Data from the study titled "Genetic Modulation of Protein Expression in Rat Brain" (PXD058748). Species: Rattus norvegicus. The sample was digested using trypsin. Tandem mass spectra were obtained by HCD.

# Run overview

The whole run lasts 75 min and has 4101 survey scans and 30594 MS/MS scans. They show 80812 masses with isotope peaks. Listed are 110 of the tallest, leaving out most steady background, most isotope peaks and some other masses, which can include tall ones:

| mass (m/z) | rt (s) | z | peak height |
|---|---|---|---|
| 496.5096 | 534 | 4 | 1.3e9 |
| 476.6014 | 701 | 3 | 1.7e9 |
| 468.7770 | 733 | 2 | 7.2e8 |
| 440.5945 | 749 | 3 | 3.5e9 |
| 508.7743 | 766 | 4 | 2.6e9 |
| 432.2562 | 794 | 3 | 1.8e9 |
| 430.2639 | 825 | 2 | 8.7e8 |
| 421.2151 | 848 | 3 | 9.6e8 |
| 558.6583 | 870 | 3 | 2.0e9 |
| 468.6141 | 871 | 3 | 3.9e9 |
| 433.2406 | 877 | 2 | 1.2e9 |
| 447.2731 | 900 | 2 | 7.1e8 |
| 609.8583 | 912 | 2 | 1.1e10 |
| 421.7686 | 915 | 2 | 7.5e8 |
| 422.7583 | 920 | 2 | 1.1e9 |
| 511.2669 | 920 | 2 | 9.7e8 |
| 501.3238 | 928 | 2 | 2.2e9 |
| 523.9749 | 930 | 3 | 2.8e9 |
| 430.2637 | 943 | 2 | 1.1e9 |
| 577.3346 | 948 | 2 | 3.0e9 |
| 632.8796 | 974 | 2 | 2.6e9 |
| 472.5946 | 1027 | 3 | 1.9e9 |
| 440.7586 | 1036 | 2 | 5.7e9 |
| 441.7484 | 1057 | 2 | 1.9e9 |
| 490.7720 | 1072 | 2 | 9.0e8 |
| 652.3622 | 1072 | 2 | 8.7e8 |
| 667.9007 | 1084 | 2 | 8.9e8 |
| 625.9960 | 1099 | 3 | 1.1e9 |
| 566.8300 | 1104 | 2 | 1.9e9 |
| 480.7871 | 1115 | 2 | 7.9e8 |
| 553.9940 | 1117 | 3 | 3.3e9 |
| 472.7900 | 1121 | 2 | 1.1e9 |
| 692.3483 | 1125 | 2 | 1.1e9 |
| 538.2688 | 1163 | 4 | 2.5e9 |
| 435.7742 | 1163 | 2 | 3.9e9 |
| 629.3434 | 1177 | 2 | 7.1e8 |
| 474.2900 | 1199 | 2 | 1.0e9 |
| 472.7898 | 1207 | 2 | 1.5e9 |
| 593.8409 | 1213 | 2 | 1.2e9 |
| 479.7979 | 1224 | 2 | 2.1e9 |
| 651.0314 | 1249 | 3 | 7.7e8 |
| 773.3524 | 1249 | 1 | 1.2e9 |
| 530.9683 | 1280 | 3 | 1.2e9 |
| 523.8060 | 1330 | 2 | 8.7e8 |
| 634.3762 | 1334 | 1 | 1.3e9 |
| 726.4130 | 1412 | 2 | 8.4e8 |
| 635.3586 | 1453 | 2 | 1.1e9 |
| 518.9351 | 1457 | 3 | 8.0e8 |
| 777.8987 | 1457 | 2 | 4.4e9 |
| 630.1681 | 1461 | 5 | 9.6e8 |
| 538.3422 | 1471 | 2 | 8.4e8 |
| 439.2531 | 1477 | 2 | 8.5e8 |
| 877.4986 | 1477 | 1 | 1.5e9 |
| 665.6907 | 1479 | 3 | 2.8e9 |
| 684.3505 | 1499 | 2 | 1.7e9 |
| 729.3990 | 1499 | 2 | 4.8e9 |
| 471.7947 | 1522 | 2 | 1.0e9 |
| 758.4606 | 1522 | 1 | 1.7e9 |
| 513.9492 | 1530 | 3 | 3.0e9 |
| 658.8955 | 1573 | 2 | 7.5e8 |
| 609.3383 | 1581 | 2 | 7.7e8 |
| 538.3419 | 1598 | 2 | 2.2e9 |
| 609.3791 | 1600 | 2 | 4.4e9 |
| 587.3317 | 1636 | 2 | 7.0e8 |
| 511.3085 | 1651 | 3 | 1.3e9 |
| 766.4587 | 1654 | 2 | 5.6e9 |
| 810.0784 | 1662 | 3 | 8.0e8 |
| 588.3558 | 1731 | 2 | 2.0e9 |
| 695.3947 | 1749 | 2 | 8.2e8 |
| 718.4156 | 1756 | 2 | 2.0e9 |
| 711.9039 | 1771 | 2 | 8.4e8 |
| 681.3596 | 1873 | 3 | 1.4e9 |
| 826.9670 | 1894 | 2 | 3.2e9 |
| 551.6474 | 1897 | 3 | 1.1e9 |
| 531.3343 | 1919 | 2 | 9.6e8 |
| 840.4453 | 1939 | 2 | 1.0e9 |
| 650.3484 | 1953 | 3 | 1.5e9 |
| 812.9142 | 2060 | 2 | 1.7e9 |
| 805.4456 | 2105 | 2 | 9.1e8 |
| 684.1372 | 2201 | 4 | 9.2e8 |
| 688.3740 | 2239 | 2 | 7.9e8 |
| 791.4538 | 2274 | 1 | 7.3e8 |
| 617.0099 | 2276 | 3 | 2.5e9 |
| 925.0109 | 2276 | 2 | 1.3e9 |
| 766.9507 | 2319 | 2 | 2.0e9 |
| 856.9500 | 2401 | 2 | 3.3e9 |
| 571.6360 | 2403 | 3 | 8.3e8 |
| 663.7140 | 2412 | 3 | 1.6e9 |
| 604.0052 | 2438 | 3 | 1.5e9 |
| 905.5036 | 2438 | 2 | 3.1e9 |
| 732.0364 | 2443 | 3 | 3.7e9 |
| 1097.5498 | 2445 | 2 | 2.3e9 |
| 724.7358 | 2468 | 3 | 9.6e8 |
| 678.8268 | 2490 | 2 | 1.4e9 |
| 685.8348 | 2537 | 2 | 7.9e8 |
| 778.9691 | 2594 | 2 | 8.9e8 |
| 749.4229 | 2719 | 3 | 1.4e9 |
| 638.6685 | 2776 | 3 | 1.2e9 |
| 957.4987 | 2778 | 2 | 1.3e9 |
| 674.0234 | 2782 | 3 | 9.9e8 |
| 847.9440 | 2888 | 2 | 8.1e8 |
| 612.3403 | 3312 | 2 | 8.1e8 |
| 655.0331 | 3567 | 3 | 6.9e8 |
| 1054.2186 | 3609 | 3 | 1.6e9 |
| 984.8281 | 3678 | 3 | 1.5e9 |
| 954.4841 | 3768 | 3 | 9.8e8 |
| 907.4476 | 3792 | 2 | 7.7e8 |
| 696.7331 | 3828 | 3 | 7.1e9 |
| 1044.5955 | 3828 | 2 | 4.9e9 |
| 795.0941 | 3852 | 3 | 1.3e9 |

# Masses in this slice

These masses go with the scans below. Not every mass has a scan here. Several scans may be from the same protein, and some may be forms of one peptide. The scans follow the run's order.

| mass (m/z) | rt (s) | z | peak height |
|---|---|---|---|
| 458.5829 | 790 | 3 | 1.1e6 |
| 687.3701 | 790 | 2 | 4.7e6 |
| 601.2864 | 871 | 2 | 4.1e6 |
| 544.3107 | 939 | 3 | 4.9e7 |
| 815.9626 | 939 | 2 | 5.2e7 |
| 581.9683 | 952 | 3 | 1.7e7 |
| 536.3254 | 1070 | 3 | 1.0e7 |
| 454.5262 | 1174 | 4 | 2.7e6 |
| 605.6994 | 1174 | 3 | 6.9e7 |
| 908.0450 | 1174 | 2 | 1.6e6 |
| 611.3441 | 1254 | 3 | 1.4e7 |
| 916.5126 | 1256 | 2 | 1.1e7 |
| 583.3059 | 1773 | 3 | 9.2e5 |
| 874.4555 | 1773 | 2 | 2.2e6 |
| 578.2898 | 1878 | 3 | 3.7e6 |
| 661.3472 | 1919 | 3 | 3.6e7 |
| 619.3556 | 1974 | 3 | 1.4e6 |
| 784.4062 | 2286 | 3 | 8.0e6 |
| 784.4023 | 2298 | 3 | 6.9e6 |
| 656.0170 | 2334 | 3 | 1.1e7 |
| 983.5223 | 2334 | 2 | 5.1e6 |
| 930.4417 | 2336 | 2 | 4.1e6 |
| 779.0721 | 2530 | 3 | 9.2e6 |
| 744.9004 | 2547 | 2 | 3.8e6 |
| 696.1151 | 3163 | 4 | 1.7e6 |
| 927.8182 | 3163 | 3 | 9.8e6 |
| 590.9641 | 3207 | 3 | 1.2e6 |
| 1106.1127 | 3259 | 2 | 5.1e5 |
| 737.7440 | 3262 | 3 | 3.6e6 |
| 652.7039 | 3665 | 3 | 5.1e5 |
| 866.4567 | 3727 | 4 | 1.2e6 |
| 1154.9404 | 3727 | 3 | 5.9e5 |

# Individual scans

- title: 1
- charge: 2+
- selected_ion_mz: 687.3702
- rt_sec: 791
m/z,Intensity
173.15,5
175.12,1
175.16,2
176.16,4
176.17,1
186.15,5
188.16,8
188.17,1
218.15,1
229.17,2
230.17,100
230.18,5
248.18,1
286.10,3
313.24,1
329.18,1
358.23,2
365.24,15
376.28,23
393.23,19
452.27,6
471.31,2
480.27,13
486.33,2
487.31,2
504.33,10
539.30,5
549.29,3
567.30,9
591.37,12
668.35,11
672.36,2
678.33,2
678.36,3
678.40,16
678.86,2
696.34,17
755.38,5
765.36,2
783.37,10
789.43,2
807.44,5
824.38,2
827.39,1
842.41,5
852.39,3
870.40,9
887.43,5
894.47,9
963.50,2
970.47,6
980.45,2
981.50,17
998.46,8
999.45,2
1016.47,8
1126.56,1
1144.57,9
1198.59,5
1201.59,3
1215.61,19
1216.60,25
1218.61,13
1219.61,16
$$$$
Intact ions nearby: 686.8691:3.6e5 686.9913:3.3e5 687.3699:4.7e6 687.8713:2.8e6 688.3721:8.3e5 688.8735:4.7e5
Peaks accounted for: 376.28 y1; 504.33 y2; 591.37 y3; 678.40 y4; 807.44 y5; 894.47 y6; 981.50 y7; 393.23 b1; 480.27 b2; 567.30 b3; 696.34 b4; 783.37 b5; 870.40 b6; 998.46 b7; 486.33 y2-18; 487.31 y2-17; 789.43 y5-18; 963.50 y7-18; 549.29 b3-18; 678.33 b4-18; 765.36 b5-18; 852.39 b6-18; 980.45 b7-18; 365.24 a1; 452.27 a2; 539.30 a3; 668.35 a4; 755.38 a5; 842.41 a6; 970.47 a7; 678.36 parent-18(2+); 678.86 parent-17(2+); 230.17 tag ion
Sequences that fit:
1) [+229.1629]-YSSESSQK[+229.1629] | confident, 99%
Source protein: Protein piccolo (Pclo, Q9JKS6)

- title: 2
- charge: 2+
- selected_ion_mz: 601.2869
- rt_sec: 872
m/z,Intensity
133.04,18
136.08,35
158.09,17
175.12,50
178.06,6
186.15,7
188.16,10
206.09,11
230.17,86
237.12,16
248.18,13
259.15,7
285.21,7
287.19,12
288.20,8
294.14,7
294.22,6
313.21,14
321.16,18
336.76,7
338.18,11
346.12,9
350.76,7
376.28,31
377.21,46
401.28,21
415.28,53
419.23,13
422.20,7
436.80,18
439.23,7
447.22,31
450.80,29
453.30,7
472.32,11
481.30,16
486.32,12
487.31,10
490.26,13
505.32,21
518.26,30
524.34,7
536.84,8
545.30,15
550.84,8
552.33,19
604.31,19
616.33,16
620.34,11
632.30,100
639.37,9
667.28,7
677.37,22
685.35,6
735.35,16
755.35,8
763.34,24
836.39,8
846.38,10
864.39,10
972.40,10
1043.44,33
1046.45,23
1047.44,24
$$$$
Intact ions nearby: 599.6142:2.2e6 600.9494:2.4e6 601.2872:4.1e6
Peaks accounted for: 175.12 y1; 338.18 y2; 439.23 y3; 755.35 y6; 287.19 b1; 447.22 b2; 518.26 b3; 632.30 b4; 763.34 b5; 864.39 b6; 158.09 y1-17; 321.16 y2-17; 422.20 y3-17; 667.28 y5-17; 846.38 b6-18; 419.23 a2; 490.26 a3; 604.31 a4; 735.35 a5; 836.39 a6; 346.12 internal-C[+57.0215]AN; 133.04 imm C(cam); 136.08 imm Y; 230.17 tag ion
Sequences that fit:
1) [+229.1629]-GC[+57.0215]ANMTYR | confident, 99%
Source protein: Anoctamin (Ano10, A0ABK0LE79)

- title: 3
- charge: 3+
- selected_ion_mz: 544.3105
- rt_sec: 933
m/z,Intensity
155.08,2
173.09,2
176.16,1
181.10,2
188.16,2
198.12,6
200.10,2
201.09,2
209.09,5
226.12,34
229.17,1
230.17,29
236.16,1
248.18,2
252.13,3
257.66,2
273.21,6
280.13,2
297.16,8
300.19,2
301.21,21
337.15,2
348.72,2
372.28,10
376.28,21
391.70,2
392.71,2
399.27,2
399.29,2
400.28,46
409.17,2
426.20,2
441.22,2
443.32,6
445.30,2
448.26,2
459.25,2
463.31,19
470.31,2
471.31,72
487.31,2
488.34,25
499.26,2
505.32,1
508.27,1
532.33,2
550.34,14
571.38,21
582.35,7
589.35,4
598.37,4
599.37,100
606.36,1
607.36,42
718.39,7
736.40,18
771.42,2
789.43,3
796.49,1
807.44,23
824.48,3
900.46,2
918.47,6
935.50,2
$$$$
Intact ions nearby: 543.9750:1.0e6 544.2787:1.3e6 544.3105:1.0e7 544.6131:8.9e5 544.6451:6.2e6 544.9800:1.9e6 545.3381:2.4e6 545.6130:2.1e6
Peaks accounted for: 376.28 y1; 463.31 y2; 550.34 y3; 607.36 y4; 736.40 y5; 807.44 y6; 935.50 y7; 301.21 b1; 400.28 b2; 471.31 b3; 599.37 b4; 824.48 b6; 445.30 y2-18; 532.33 y3-18; 589.35 y4-18; 718.39 y5-18; 789.43 y6-18; 918.47 y7-17; 459.25 y7-18(2+); 508.27 y8-17(2+); 582.35 b4-17; 273.21 a1; 372.28 a2; 443.32 a3; 571.38 a4; 796.49 a6; 173.09 internal-AE-28; 198.12 internal-QP-28; 200.10 internal-AQ; 201.09 internal-AE; 226.12 internal-QP; 297.16 internal-AQP; 426.20 internal-PQAE; 230.17 tag ion
Sequences that fit:
1) [+229.1629]-AVAQPQAEGSSK[+229.1629] | confident, 99%
Source protein: Protein piccolo (Pclo, Q9JKS6)

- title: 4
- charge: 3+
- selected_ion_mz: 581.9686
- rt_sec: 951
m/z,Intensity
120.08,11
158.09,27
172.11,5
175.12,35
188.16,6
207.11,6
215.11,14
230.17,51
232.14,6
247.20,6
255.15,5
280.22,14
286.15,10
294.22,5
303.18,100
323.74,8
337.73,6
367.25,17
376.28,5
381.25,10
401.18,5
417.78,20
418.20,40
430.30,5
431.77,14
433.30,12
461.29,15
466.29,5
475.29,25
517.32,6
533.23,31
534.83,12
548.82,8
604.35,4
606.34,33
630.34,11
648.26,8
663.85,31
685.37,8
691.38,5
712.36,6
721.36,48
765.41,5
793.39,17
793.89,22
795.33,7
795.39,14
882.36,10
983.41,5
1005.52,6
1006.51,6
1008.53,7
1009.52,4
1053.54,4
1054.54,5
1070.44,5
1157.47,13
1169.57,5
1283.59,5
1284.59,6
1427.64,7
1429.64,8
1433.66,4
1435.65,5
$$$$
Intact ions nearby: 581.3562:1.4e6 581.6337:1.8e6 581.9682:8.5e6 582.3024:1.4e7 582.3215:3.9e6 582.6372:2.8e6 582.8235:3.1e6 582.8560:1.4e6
Peaks accounted for: 175.12 y1; 232.14 y2; 303.18 y3; 418.20 y4; 533.23 y5; 648.26 y6; 795.33 y7; 882.36 y8; 983.41 y9; 1070.44 y10; 1157.47 y11; 294.22 b1(2+); 337.73 b2(2+); 381.25 b3(2+); 431.77 b4(2+); 475.29 b5(2+); 548.82 b6(2+); 606.34 b7(2+); 663.85 b8(2+); 721.36 b9(2+); 158.09 y1-17; 215.11 y2-17; 286.15 y3-17; 401.18 y4-17; 466.29 b5-18(2+); 712.36 b9-18(2+); 120.08 imm F; 230.17 tag ion
Sequences that fit:
1) [+229.1629]-K[+229.1629]SSTSFDDDAGR | confident, 99%
Source protein: Protein piccolo (Pclo, Q9JKS6)

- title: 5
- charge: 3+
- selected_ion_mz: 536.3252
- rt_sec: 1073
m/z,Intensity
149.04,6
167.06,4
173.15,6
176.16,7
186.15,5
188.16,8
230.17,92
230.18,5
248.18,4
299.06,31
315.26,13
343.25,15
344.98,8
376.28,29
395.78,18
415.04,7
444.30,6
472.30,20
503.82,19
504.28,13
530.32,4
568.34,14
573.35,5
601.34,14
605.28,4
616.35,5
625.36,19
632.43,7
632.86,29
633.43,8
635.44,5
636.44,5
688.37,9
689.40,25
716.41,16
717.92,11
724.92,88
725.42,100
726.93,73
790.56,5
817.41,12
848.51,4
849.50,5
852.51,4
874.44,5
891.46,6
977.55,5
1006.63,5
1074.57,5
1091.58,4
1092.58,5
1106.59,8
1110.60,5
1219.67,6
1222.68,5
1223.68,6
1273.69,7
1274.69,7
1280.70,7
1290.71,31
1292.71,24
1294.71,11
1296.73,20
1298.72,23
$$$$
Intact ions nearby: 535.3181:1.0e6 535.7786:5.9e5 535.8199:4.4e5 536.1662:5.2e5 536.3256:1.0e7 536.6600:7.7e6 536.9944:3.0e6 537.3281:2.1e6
Peaks accounted for: 376.28 y1; 790.56 y3; 395.78 y3(2+); 1006.63 y5; 503.82 y5(2+); 568.34 y6(2+); 632.86 y7(2+); 343.25 b1; 472.30 b2; 601.34 b3; 688.37 b4; 817.41 b5; 874.44 b6; 616.35 b7(2+); 315.26 a1; 444.30 a2; 573.35 a3; 530.32 parent-18(3+); 230.17 tag ion
Sequences that fit:
1) [+229.1629]-LEESEGK[+229.1629]K[+229.1629] | confident, 99%
Source protein: Protein piccolo (Pclo, Q9JKS6)

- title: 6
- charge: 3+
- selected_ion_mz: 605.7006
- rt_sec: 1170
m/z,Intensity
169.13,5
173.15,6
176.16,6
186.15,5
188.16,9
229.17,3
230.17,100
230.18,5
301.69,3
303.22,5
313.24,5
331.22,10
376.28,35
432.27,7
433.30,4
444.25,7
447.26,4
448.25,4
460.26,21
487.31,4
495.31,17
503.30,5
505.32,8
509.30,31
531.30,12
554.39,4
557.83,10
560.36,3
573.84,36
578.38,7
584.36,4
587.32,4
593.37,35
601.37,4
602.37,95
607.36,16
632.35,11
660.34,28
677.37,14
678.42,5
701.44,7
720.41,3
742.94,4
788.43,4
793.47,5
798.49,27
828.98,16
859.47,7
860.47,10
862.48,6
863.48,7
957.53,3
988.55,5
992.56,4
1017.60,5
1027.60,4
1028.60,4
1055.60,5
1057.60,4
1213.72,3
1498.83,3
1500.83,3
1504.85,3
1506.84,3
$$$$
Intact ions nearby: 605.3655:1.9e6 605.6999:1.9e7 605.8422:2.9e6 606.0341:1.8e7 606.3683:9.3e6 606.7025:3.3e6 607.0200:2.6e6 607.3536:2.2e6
Peaks accounted for: 376.28 y1; 505.32 y2; 602.37 y3; 301.69 y3(2+); 701.44 y4; 798.49 y5; 578.38 y6(2+); 678.42 y8(2+); 742.94 y9(2+); 331.22 b1; 460.26 b2; 531.30 b3; 660.34 b4; 1017.60 b5; 509.30 b5(2+); 557.83 b6(2+); 1213.72 b7; 607.36 b7(2+); 720.41 b9(2+); 487.31 y2-18; 584.36 y3-18; 303.22 a1; 432.27 a2; 503.30 a3; 632.35 a4; 554.39 internal-K[+229.1629]PV; 230.17 tag ion
Sequences that fit:
1) [+229.1629]-TEAEK[+229.1629]PVPEK[+229.1629] | confident, 99%
Source protein: Protein piccolo (Pclo, Q9JKS6)

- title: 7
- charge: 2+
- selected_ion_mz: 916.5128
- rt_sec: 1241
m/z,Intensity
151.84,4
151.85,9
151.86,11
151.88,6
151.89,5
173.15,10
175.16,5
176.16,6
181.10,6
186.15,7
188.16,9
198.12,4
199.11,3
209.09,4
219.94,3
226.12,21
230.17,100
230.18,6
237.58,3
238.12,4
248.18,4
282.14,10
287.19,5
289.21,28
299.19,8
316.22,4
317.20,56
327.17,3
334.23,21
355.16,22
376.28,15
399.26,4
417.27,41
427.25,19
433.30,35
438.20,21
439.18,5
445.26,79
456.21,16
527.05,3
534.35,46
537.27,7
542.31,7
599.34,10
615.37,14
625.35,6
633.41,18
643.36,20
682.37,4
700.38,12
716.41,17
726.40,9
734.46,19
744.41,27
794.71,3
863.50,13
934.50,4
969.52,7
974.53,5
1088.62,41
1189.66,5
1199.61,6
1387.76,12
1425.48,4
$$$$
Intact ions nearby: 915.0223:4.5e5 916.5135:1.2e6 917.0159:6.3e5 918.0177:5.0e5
Peaks accounted for: 376.28 y1; 433.30 y2; 534.35 y3; 633.41 y4; 734.46 y5; 863.50 y6; 1088.62 y8; 1189.66 y9; 1387.76 y11; 317.20 b1; 445.26 b2; 542.31 b3; 643.36 b4; 744.41 b5; 969.52 b7; 1199.61 b9; 974.53 y7-17; 427.25 b2-18; 625.35 b4-18; 726.40 b5-18; 289.21 a1; 417.27 a2; 615.37 a4; 716.41 a5; 181.10 internal-PT-18; 198.12 internal-QP-28; 199.11 internal-PT; 226.12 internal-QP; 327.17 internal-QPT; 355.16 internal-PQE; 456.21 internal-TPQE; 230.17 tag ion
Sequences that fit:
1) [+229.1629]-SQPTTPQETVTGK[+229.1629] | confident, 99%
Source protein: Protein piccolo (Pclo, Q9JKS6)

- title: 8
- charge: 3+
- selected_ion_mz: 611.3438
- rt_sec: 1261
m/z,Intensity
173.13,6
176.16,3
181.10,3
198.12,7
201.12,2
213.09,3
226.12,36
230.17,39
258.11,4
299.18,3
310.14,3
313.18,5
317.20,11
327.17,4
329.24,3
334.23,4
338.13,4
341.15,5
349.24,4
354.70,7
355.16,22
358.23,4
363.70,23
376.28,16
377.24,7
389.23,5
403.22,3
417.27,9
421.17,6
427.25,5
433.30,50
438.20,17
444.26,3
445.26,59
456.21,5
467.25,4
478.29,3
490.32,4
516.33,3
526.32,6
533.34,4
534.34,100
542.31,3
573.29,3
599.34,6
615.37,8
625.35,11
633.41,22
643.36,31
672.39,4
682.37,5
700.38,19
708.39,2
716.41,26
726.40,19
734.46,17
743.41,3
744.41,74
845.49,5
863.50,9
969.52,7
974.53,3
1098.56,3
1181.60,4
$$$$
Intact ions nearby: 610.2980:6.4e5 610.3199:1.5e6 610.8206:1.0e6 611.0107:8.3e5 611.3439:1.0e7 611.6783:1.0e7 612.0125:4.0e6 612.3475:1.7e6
Same neutral mass as scan 7, at another charge and at about the same time. Shared peaks include scan 7's b5, b7, y1, y2, y3, y4, y5 and y6.
Peaks accounted for: 376.28 y1; 433.30 y2; 534.34 y3; 633.41 y4; 734.46 y5; 863.50 y6; 317.20 b1; 445.26 b2; 542.31 b3; 643.36 b4; 744.41 b5; 969.52 b7; 1098.56 b8; 516.33 y3-18; 845.49 y6-18; 974.53 y7-17; 427.25 b2-18; 625.35 b4-18; 726.40 b5-18; 1181.60 b9-18; 417.27 a2; 615.37 a4; 716.41 a5; 173.13 internal-TV-28; 198.12 internal-QP-28; 201.12 internal-TV; 226.12 internal-QP; 258.11 internal-QE; 327.17 internal-QPT; 355.16 internal-PQE; 456.21 internal-TPQE; 230.17 tag ion
Sequences that fit:
1) [+229.1629]-SQPTTPQETVTGK[+229.1629] | confident, 99%
Source protein: Protein piccolo (Pclo, Q9JKS6)

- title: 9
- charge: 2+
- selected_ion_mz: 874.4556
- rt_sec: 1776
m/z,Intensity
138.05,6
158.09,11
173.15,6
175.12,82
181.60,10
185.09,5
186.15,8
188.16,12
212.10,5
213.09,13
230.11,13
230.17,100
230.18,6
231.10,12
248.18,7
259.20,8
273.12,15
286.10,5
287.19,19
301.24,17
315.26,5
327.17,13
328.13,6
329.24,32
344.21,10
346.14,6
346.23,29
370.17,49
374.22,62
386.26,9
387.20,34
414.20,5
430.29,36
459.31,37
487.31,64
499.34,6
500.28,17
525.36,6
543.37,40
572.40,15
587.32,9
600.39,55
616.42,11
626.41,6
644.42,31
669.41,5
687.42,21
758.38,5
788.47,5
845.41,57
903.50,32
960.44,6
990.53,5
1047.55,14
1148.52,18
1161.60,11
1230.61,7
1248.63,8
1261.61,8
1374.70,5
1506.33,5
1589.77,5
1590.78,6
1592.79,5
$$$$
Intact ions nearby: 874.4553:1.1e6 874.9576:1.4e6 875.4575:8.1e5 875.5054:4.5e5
Peaks accounted for: 175.12 y1; 387.20 y3; 500.28 y4; 587.32 y5; 758.38 y7; 845.41 y8; 960.44 y9; 1148.52 y11; 1261.61 y12; 1374.70 y13; 287.19 b1; 374.22 b2; 487.31 b3; 600.39 b4; 687.42 b5; 788.47 b6; 903.50 b7; 990.53 b8; 1047.55 b9; 1161.60 b10; 1248.63 b11; 158.09 y1-17; 273.12 y2-17; 370.17 y3-17; 669.41 b5-18; 1230.61 b11-18; 259.20 a1; 346.23 a2; 459.31 a3; 572.40 a4; 185.09 internal-PD-28; 213.09 internal-PD; 346.14 internal-SGNS; 230.17 tag ion
Sequences that fit:
1) [+229.1629]-GSLISTDSGNSLPDR | confident, 99%
Source protein: Dedicator of cytokinesis 9 (Dock9, F1LSM8)

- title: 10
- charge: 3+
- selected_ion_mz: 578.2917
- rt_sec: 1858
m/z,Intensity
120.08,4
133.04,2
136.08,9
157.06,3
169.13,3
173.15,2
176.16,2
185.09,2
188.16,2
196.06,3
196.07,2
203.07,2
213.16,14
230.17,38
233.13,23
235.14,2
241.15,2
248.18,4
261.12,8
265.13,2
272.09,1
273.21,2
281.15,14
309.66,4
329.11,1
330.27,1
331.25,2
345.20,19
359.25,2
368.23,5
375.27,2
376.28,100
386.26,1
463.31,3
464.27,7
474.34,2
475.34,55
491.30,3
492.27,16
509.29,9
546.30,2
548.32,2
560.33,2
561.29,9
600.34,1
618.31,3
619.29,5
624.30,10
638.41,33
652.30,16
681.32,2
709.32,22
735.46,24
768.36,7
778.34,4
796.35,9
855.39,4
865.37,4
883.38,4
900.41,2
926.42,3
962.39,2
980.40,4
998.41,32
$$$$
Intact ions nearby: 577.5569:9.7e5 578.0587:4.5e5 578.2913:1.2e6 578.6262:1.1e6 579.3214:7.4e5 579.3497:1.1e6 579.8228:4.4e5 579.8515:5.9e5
Peaks accounted for: 376.28 y1; 475.34 y2; 638.41 y3; 735.46 y4; 368.23 y4(2+); 345.20 b1; 492.27 b2; 652.30 b3; 709.32 b4; 796.35 b5; 883.38 b6; 998.41 b7; 359.25 y1-17; 778.34 b5-18; 865.37 b6-18; 980.40 b7-18; 464.27 a2; 624.30 a3; 681.32 a4; 768.36 a5; 855.39 a6; 203.07 internal-SD; 233.13 internal-PY-28; 261.12 internal-PY; 120.08 imm F; 133.04 imm C(cam); 136.08 imm Y; 230.17 tag ion
Sequences that fit:
1) [+229.1629]-DFC[+57.0215]GSSDPYVK[+229.1629] | confident, 99%
Source protein: Synaptotagmin-6 (Syt6, Q62746)

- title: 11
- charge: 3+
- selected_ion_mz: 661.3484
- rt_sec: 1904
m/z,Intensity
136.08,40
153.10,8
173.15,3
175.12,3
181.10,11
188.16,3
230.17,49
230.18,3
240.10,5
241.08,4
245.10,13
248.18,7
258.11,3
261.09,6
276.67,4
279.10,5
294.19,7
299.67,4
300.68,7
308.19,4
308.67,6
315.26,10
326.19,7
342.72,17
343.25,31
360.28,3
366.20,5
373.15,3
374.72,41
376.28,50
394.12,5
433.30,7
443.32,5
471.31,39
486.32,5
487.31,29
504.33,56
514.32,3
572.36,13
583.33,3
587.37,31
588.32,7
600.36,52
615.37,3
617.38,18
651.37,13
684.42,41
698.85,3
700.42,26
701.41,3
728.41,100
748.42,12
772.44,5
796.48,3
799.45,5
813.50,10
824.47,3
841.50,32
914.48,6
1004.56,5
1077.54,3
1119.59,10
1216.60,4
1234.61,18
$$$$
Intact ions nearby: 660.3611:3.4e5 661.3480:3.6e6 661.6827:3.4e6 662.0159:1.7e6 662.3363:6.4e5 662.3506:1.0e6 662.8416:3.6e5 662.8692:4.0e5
Peaks accounted for: 376.28 y1; 504.33 y2; 651.37 y3; 326.19 y3(2+); 748.42 y4; 374.72 y4(2+); 343.25 b1; 471.31 b2; 600.36 b3; 728.41 b4; 841.50 b5; 1004.56 b6; 1119.59 b7; 1234.61 b8; 486.32 y2-18; 487.31 y2-17; 587.37 y3-64; 294.19 y3-64(2+); 684.42 y4-64; 342.72 y4-64(2+); 366.20 y4-17(2+); 799.45 y5-64; 914.48 y6-64; 1077.54 y7-64; 583.33 b3-17; 824.47 b5-17; 1216.60 b8-18; 315.26 a1; 443.32 a2; 572.36 a3; 700.42 a4; 813.50 a5; 240.10 internal-QE-18; 245.10 internal-PM[+15.9949]; 258.11 internal-QE; 279.10 internal-YD; 373.15 internal-PM[+15.9949]Q; 394.12 internal-YDD; 136.08 imm Y; 230.17 tag ion
Sequences that fit:
1) [+229.1629]-LQEQIYDDPM[+15.9949]QK[+229.1629] | confident, 99%
Source protein: Protein piccolo (Pclo, Q9JKS6)

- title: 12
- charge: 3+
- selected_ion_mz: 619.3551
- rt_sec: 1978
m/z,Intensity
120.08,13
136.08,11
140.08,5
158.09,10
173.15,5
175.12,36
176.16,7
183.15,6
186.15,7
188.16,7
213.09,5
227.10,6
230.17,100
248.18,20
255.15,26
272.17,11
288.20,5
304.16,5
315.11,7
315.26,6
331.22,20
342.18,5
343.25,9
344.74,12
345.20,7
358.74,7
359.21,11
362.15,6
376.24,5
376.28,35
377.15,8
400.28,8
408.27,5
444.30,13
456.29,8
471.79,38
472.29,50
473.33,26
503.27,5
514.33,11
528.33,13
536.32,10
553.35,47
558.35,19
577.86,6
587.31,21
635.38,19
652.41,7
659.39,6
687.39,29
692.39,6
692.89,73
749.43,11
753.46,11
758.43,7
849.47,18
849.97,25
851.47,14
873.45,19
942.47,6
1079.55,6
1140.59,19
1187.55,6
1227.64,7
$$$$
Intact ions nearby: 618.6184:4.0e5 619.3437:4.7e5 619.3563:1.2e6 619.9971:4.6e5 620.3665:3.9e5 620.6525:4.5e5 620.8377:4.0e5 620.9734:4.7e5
Peaks accounted for: 175.12 y1; 272.17 y2; 472.29 y4; 587.31 y5; 1140.59 y10; 359.21 b1; 358.74 b2(2+); 471.79 b4(2+); 528.33 b5(2+); 577.86 b6(2+); 635.38 b7(2+); 692.89 b8(2+); 749.43 b9(2+); 158.09 y1-17; 255.15 y2-17; 342.18 y3-17; 331.22 a1; 230.17 tag ion
Sequences that fit:
1) [+229.1629]-EK[+229.1629]PELVDDLSPR | confident, 99%
Source protein: Protein piccolo (Pclo, Q9JKS6)

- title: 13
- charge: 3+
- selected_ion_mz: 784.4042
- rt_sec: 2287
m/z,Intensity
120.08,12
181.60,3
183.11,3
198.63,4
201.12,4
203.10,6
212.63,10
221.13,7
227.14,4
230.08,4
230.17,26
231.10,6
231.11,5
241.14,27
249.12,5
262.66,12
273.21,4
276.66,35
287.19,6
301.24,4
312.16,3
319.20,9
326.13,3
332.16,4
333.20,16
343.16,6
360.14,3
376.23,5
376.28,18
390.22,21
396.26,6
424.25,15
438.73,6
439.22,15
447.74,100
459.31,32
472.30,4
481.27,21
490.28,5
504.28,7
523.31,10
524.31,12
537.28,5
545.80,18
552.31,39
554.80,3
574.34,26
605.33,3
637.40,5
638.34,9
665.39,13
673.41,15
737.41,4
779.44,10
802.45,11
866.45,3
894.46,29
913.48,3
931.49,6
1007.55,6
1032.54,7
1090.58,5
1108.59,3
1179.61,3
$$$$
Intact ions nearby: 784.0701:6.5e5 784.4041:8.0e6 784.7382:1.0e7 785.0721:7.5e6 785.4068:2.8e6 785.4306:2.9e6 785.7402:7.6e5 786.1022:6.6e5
Peaks accounted for: 376.28 y1; 523.31 y2; 638.34 y3; 737.41 y4; 866.45 y5; 287.19 b1; 424.25 b2; 212.63 b2(2+); 481.27 b3; 241.14 b3(2+); 552.31 b4; 276.66 b4(2+); 665.39 b5; 333.20 b5(2+); 779.44 b6; 390.22 b6(2+); 894.46 b7; 447.74 b7(2+); 1007.55 b8; 504.28 b8(2+); 1108.59 b9; 554.80 b9(2+); 459.31 y2-64; 574.34 y3-64; 673.41 y4-64; 802.45 y5-64; 931.49 y6-64; 1032.54 y7-64; 1179.61 y8-64; 438.73 b7-18(2+); 439.22 b7-17(2+); 1090.58 b9-18; 545.80 b9-18(2+); 396.26 a2; 524.31 a4; 637.40 a5; 203.10 internal-TE-28; 221.13 internal-TF-28; 230.08 internal-ND; 231.10 internal-TE; 231.11 internal-TF-18; 249.12 internal-TF; 343.16 internal-LND; 360.14 internal-TEE; 120.08 imm F; 230.17 tag ion
Sequences that fit:
1) [+229.1629]-GHGALNDLTFTEEVDM[+15.9949]K[+229.1629] | confident, 99%
Source protein: Inter-alpha-trypsin inhibitor heavy chain H3 (Itih3, Q63416)

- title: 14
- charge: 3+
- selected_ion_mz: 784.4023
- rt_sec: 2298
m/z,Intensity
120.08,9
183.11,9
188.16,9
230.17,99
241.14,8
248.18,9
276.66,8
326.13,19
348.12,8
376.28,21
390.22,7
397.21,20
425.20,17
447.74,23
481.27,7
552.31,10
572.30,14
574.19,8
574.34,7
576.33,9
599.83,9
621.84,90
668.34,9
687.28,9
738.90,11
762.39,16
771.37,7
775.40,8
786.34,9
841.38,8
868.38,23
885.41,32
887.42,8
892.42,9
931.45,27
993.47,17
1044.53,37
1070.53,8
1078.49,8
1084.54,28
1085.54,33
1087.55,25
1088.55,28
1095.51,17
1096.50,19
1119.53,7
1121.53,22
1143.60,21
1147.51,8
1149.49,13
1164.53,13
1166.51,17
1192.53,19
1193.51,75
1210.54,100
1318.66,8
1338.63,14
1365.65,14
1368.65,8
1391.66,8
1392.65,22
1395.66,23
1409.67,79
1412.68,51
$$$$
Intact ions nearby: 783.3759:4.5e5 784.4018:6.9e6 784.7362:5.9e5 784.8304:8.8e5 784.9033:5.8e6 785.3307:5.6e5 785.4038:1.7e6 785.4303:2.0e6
Same precursor as scan 13 and at about the same time. Shared peaks include that scan's b3, b3(2+), b4, b4(2+), b6(2+), b7(2+) and y1.
Peaks accounted for: 376.28 y1; 481.27 b3; 241.14 b3(2+); 552.31 b4; 276.66 b4(2+); 390.22 b6(2+); 447.74 b7(2+); 574.34 y3-64; 120.08 imm F; 230.17 tag ion
Sequences that fit:
1) [+229.1629]-GHGALNDLTFTEEVDM[+15.9949]K[+229.1629] | fairly confident, 90%
Source protein: Inter-alpha-trypsin inhibitor heavy chain H3 (Itih3, Q63416)

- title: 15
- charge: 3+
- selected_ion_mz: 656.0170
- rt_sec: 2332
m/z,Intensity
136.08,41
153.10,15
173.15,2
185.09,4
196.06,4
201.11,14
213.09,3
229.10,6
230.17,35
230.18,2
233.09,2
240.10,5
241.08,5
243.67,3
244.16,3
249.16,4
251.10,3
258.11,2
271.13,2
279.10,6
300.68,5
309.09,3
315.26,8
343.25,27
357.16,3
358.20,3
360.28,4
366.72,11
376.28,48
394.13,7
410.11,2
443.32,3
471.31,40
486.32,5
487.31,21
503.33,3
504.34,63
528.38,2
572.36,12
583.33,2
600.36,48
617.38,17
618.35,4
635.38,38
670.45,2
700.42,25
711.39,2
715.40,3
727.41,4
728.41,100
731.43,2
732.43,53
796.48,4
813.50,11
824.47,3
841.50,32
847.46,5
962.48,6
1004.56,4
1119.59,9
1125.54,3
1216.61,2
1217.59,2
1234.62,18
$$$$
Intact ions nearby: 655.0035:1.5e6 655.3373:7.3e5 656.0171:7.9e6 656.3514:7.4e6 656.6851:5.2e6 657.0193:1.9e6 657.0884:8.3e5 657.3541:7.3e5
Relative to scan 11, the neutral mass is about 15.99 Da lighter. Shared peaks include that scan's b3, b4, b5, b6, b7, b8, y1 and y2. Moved by the same mass, divided by the ion's charge: scan 11's y3 to 635.38, y4 to 732.43, y4(2+) to 366.72.
Peaks accounted for: 376.28 y1; 504.34 y2; 635.38 y3; 732.43 y4; 366.72 y4(2+); 847.46 y5; 962.48 y6; 1125.54 y7; 343.25 b1; 471.31 b2; 600.36 b3; 728.41 b4; 841.50 b5; 1004.56 b6; 1119.59 b7; 1234.62 b8; 486.32 y2-18; 487.31 y2-17; 244.16 y2-17(2+); 618.35 y3-17; 715.40 y4-17; 358.20 y4-17(2+); 583.33 b3-17; 711.39 b4-17; 824.47 b5-17; 1216.61 b8-18; 1217.59 b8-17; 315.26 a1; 443.32 a2; 572.36 a3; 700.42 a4; 813.50 a5; 185.09 internal-DP-28; 201.11 internal-PM-28; 213.09 internal-DP; 229.10 internal-PM; 240.10 internal-QE-18; 251.10 internal-YD-28; 258.11 internal-QE; 279.10 internal-YD; 357.16 internal-PMQ; 394.13 internal-YDD; 136.08 imm Y; 230.17 tag ion
Sequences that fit:
1) [+229.1629]-LQEQIYDDPMQK[+229.1629] | confident, 99%
Source protein: Protein piccolo (Pclo, Q9JKS6)

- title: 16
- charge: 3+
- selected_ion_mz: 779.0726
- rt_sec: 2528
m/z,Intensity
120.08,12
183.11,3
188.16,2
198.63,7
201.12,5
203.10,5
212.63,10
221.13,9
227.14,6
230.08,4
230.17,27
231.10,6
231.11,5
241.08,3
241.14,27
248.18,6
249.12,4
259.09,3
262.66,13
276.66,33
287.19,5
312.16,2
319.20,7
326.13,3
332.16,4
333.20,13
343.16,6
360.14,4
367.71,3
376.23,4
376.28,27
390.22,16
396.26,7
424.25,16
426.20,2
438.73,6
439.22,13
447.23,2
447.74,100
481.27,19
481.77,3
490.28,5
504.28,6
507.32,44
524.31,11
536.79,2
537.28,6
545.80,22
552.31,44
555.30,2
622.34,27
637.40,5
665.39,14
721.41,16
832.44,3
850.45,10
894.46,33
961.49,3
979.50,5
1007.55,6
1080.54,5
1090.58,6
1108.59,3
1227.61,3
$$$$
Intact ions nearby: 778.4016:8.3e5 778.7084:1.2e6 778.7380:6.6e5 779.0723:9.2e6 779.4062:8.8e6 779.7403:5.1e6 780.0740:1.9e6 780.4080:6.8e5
Relative to scan 14, the neutral mass is about 15.99 Da lighter. The peaks in common include scan 14's b3, b3(2+), b4, b4(2+), b6(2+), b7(2+) and y1.
Peaks accounted for: 376.28 y1; 507.32 y2; 622.34 y3; 721.41 y4; 850.45 y5; 979.50 y6; 1080.54 y7; 1227.61 y8; 287.19 b1; 424.25 b2; 212.63 b2(2+); 481.27 b3; 241.14 b3(2+); 552.31 b4; 276.66 b4(2+); 665.39 b5; 333.20 b5(2+); 390.22 b6(2+); 894.46 b7; 447.74 b7(2+); 1007.55 b8; 504.28 b8(2+); 1108.59 b9; 832.44 y5-18; 961.49 y6-18; 438.73 b7-18(2+); 439.22 b7-17(2+); 1090.58 b9-18; 545.80 b9-18(2+); 396.26 a2; 524.31 a4; 637.40 a5; 203.10 internal-TE-28; 221.13 internal-TF-28; 230.08 internal-ND; 231.10 internal-TE; 231.11 internal-TF-18; 241.08 internal-EE-18; 249.12 internal-TF; 259.09 internal-EE; 343.16 internal-LND; 360.14 internal-TEE; 120.08 imm F; 230.17 tag ion
Sequences that fit:
1) [+229.1629]-GHGALNDLTFTEEVDMK[+229.1629] | confident, 99%
Source protein: Inter-alpha-trypsin inhibitor heavy chain H3 (Itih3, Q63416)

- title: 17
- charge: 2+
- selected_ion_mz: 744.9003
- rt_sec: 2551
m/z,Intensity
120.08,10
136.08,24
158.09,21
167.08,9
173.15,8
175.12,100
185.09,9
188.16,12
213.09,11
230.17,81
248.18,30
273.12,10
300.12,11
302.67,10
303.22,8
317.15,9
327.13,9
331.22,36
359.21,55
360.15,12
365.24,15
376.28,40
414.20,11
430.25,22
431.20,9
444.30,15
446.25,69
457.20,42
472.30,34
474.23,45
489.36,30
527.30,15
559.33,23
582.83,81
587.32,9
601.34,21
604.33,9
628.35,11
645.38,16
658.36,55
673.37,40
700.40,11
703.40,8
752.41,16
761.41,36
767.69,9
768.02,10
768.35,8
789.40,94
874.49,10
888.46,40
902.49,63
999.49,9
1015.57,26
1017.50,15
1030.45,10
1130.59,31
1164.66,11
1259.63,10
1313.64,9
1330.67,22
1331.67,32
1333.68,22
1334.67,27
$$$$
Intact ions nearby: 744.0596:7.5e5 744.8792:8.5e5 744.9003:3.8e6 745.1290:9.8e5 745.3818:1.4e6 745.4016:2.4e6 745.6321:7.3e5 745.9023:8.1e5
Peaks accounted for: 175.12 y1; 474.23 y4; 587.32 y5; 700.40 y6; 888.46 y8; 1017.50 y9; 1130.59 y10; 359.21 b1; 472.30 b2; 601.34 b3; 658.36 b4; 789.40 b5; 902.49 b6; 1015.57 b7; 158.09 y1-17; 273.12 y2-17; 360.15 y3-17; 457.20 y4-17; 999.49 y9-18; 331.22 a1; 444.30 a2; 761.41 a5; 874.49 a6; 167.08 internal-PS-18; 185.09 internal-PS; 300.12 internal-PSD; 431.20 internal-LEGM; 230.17 tag ion
Sequences that fit:
1) [+229.1629]-ELEGMLLPSDR | confident, 99%
Source protein: Protein OS-9 (Os9, Q5RKH6)

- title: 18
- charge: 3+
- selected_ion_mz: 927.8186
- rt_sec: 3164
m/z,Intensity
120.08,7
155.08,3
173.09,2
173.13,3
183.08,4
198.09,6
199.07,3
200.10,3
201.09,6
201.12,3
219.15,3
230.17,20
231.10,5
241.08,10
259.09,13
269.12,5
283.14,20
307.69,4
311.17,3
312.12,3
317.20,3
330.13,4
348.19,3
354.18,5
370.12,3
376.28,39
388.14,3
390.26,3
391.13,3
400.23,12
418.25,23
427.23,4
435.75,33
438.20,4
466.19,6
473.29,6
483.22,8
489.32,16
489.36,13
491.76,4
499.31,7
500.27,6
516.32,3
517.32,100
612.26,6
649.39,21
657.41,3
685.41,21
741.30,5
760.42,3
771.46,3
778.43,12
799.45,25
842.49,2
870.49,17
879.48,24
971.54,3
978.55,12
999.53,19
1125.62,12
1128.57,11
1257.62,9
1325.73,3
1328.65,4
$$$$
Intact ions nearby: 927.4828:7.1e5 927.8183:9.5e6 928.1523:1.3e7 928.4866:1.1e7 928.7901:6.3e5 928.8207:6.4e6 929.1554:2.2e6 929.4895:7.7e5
Peaks accounted for: 376.28 y1; 489.36 y2; 649.39 y3; 778.43 y4; 879.48 y5; 978.55 y6; 1125.62 y7; 1325.73 y9; 317.20 b1; 418.25 b2; 517.32 b3; 685.41 b5; 799.45 b6; 870.49 b7; 999.53 b8; 1128.57 b9; 1257.62 b10; 1328.65 b11; 760.42 y4-18; 499.31 b3-18; 390.26 a2; 489.32 a3; 657.41 a5; 771.46 a6; 842.49 a7; 971.54 a8; 173.09 internal-AE-28; 173.13 internal-TV-28; 183.08 internal-AE-18; 200.10 internal-AQ; 201.09 internal-AE; 201.12 internal-TV; 231.10 internal-TE; 241.08 internal-EE-18; 259.09 internal-EE; 283.14 internal-PAN; 312.12 internal-AEE-18; 330.13 internal-AEE; 348.19 internal-SLF; 354.18 internal-PANA; 370.12 internal-EEE-18; 388.14 internal-EEE; 391.13 internal-TEC[+57.0215]; 483.22 internal-PANAE; 612.26 internal-PANAEE; 120.08 imm F; 230.17 tag ion
Sequences that fit:
1) [+229.1629]-STVPANAEEEAQSLFVTEC[+57.0215]IK[+229.1629] | confident, 99%
Source protein: Dedicator of cytokinesis 9 (Dock9, F1LSM8)

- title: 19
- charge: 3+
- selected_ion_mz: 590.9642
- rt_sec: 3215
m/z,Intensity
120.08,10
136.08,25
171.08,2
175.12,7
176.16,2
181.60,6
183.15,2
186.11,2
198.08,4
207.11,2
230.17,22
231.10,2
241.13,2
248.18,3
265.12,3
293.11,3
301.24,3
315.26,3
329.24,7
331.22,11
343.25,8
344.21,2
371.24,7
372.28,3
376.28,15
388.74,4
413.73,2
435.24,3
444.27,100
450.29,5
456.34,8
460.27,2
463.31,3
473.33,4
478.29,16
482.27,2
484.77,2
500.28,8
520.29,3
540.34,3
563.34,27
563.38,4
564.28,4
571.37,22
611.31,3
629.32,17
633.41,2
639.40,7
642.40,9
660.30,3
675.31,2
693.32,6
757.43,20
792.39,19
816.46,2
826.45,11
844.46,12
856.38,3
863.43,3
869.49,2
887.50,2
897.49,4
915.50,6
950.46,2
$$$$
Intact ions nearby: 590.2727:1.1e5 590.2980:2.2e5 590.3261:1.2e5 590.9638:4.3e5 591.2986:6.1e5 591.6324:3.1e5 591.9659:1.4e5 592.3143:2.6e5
Peaks accounted for: 175.12 y1; 435.24 y3; 564.28 y4; 693.32 y5; 856.38 y6; 343.25 b1; 456.34 b2; 571.37 b3; 642.40 b4; 757.43 b5; 844.46 b6; 915.50 b7; 371.24 y3-64; 500.28 y4-64; 629.32 y5-64; 675.31 y5-18; 792.39 y6-64; 863.43 y7-64; 950.46 y8-64; 826.45 b6-18; 897.49 b7-18; 315.26 a1; 816.46 a6; 887.50 a7; 136.08 imm Y; 230.17 tag ion
Sequences that fit:
1) [+229.1629]-LLDADSAYEELM[+15.9949]R | confident, 99%
Source protein: Protein piccolo (Pclo, Q9JKS6)

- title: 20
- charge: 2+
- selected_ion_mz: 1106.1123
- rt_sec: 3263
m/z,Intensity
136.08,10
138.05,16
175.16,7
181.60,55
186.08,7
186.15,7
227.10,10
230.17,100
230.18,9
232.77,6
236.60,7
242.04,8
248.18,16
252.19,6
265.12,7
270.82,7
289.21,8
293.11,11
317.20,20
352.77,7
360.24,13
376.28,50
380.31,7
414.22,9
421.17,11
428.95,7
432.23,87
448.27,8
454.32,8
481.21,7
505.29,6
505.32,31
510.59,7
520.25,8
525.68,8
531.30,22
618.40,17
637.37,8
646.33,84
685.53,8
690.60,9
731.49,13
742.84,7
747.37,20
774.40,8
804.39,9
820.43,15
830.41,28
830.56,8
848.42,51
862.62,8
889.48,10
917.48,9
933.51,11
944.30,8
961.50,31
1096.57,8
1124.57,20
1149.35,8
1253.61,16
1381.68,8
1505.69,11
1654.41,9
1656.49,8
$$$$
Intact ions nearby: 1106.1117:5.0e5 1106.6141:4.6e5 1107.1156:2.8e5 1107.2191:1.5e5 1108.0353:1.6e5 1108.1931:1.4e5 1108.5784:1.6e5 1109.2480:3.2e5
Peaks accounted for: 376.28 y1; 505.32 y2; 618.40 y3; 731.49 y4; 830.56 y5; 317.20 b1; 432.23 b2; 531.30 b3; 646.33 b4; 747.37 b5; 848.42 b6; 961.50 b7; 1124.57 b8; 1253.61 b9; 1381.68 b10; 414.22 b2-18; 830.41 b6-18; 289.21 a1; 820.43 a6; 933.51 a7; 1096.57 a8; 265.12 internal-YE-28; 293.11 internal-YE; 421.17 internal-YEQ; 136.08 imm Y; 230.17 tag ion
Sequences that fit:
1) [+229.1629]-SDVDTTLYEQVLLEK[+229.1629] | confident, 99%
Source protein: Anoctamin (Ano10, A0ABK0LE79)

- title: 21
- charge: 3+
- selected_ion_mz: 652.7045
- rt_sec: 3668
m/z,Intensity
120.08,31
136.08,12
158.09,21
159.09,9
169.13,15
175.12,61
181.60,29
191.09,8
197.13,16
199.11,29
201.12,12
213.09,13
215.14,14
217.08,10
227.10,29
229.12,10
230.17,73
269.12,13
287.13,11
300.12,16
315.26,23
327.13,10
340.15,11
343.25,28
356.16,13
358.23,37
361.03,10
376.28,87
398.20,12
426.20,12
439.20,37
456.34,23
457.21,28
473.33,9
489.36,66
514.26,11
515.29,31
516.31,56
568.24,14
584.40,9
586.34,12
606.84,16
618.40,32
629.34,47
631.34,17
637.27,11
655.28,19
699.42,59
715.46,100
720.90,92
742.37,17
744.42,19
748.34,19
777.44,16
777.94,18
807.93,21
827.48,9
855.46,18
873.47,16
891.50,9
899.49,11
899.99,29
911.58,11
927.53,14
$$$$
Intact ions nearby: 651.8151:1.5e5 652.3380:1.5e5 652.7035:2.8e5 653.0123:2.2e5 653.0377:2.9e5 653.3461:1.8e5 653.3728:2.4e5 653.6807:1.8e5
Peaks accounted for: 175.12 y1; 516.31 y4; 631.34 y5; 744.42 y6; 873.47 y7; 515.29 y8(2+); 629.34 y10(2+); 343.25 b1; 456.34 b2; 584.40 b3; 699.42 b4; 927.53 b6; 606.84 b8(2+); 720.90 b10(2+); 777.44 b11(2+); 891.50 b13(2+); 158.09 y1-17; 287.13 y2-17; 855.46 y7-18; 742.37 y12-17(2+); 315.26 a1; 514.26 internal-IDRE; 230.17 tag ion; 777.94 b11(2+) isotope
Sequences that fit:
1) [+229.1629]-ILQDIDRELDLVER | confident, 99%
Source protein: Protein piccolo (Pclo, Q9JKS6)

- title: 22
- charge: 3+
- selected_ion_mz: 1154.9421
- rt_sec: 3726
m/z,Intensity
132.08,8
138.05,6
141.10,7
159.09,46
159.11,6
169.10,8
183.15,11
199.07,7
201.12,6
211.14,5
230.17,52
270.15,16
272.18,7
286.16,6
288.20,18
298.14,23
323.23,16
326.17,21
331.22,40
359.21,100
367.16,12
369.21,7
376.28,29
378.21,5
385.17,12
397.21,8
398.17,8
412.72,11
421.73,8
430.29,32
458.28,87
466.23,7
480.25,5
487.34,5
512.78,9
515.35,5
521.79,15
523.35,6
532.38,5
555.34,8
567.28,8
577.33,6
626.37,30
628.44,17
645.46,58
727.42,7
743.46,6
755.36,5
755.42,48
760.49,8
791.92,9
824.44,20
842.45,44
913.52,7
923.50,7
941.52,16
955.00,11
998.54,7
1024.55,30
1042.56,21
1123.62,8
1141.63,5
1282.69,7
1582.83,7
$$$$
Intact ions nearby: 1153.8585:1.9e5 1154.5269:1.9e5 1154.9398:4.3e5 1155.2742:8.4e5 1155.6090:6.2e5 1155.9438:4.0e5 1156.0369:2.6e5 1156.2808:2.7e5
Peaks accounted for: 376.28 y1; 532.38 y2; 645.46 y3; 323.23 y3(2+); 760.49 y4; 577.33 y7(2+); 1282.69 y8; 1582.83 y11; 791.92 y11(2+); 359.21 b1; 458.28 b2; 555.34 b3; 626.37 b4; 755.42 b5; 842.45 b6; 941.52 b7; 1042.56 b8; 1141.63 b9; 515.35 y2-17; 628.44 y3-17; 743.46 y4-17; 824.44 b6-18; 923.50 b7-18; 1024.55 b8-18; 1123.62 b9-18; 331.22 a1; 430.29 a2; 727.42 a5; 913.52 a7; 141.10 internal-PA-28; 169.10 internal-PA; 183.15 internal-PL-28; 201.12 internal-VT; 211.14 internal-PL; 286.16 internal-VW; 298.14 internal-PAE; 326.17 internal-IDP; 385.17 internal-PAES; 397.21 internal-VPAE; 159.09 imm W; 230.17 tag ion
Sequences that fit:
1) [+229.1629]-EVPAESVTVWIDPLDATQEYTEDLRK[+229.1629] | confident, 99%
Source protein: Golgi-resident adenosine 3',5'-bisphosphate 3'-phosphatase (Bpnt2, D4AD37)

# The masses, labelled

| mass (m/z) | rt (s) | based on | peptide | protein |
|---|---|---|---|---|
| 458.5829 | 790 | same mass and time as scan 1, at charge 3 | [+229.1629]-YSSESSQK[+229.1629] | Pclo |
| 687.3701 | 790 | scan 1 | [+229.1629]-YSSESSQK[+229.1629] | Pclo |
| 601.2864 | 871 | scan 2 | [+229.1629]-GC[+57.0215]ANMTYR | Ano10 |
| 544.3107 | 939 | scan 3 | [+229.1629]-AVAQPQAEGSSK[+229.1629] | Pclo |
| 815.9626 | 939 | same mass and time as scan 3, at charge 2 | [+229.1629]-AVAQPQAEGSSK[+229.1629] | Pclo |
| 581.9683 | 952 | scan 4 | [+229.1629]-K[+229.1629]SSTSFDDDAGR | Pclo |
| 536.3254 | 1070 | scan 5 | [+229.1629]-LEESEGK[+229.1629]K[+229.1629] | Pclo |
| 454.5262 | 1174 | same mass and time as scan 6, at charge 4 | [+229.1629]-TEAEK[+229.1629]PVPEK[+229.1629] | Pclo |
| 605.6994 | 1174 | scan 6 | [+229.1629]-TEAEK[+229.1629]PVPEK[+229.1629] | Pclo |
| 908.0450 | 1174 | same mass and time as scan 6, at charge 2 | [+229.1629]-TEAEK[+229.1629]PVPEK[+229.1629] | Pclo |
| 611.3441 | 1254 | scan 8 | [+229.1629]-SQPTTPQETVTGK[+229.1629] | Pclo |
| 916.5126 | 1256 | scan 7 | [+229.1629]-SQPTTPQETVTGK[+229.1629] | Pclo |
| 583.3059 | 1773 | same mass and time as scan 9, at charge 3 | [+229.1629]-GSLISTDSGNSLPDR | Dock9 |
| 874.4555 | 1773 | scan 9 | [+229.1629]-GSLISTDSGNSLPDR | Dock9 |
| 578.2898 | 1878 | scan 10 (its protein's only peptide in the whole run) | [+229.1629]-DFC[+57.0215]GSSDPYVK[+229.1629] | Syt6 (rests on one peptide) |
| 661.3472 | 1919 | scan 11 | [+229.1629]-LQEQIYDDPM[+15.9949]QK[+229.1629] | Pclo |
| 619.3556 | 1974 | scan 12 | [+229.1629]-EK[+229.1629]PELVDDLSPR | Pclo |
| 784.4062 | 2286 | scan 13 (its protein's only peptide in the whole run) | [+229.1629]-GHGALNDLTFTEEVDM[+15.9949]K[+229.1629] | Itih3 (rests on one peptide) |
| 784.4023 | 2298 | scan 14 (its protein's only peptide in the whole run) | [+229.1629]-GHGALNDLTFTEEVDM[+15.9949]K[+229.1629] | Itih3 (rests on one peptide) |
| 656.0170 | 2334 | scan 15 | [+229.1629]-LQEQIYDDPMQK[+229.1629] | Pclo |
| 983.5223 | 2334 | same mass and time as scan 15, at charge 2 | [+229.1629]-LQEQIYDDPMQK[+229.1629] | Pclo |
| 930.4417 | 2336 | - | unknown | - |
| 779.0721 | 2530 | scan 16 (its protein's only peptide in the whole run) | [+229.1629]-GHGALNDLTFTEEVDMK[+229.1629] | Itih3 (rests on one peptide) |
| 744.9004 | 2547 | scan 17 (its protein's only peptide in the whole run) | [+229.1629]-ELEGMLLPSDR | Os9 (rests on one peptide) |
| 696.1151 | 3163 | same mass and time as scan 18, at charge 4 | [+229.1629]-STVPANAEEEAQSLFVTEC[+57.0215]IK[+229.1629] | Dock9 |
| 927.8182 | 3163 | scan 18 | [+229.1629]-STVPANAEEEAQSLFVTEC[+57.0215]IK[+229.1629] | Dock9 |
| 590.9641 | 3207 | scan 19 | [+229.1629]-LLDADSAYEELM[+15.9949]R | Pclo |
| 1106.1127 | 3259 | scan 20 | [+229.1629]-SDVDTTLYEQVLLEK[+229.1629] | Ano10 |
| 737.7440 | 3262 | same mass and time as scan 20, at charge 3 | [+229.1629]-SDVDTTLYEQVLLEK[+229.1629] | Ano10 |
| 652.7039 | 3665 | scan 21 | [+229.1629]-ILQDIDRELDLVER | Pclo |
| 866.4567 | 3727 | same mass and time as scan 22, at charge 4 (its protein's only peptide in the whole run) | [+229.1629]-EVPAESVTVWIDPLDATQEYTEDLRK[+229.1629] | Bpnt2 (rests on one peptide) |
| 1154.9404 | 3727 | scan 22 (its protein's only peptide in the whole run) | [+229.1629]-EVPAESVTVWIDPLDATQEYTEDLRK[+229.1629] | Bpnt2 (rests on one peptide) |

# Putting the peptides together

- Scans 1, 3, 4, 5, 6, 7, 8, 11, 12, 15, 19 and 21: 10 peptides of Protein piccolo (Pclo, Q9JKS6). These scans cover residues 869-881, 1116-1125, 1143-1150, 1265-1276, 1442-1453, 1561-1572, 1627-1634, 1942-1953, 2005-2017 and 3708-3721 of its 5085 residues.
- Scans 2 and 20: 2 peptides of Anoctamin (Ano10, A0ABK0LE79). These scans cover residues 420-427 and 628-642 of its 844 residues.
- Scans 9 and 18: 2 peptides of Dedicator of cytokinesis 9 (Dock9, F1LSM8). These scans cover residues 94-114 and 1251-1265 of its 2116 residues.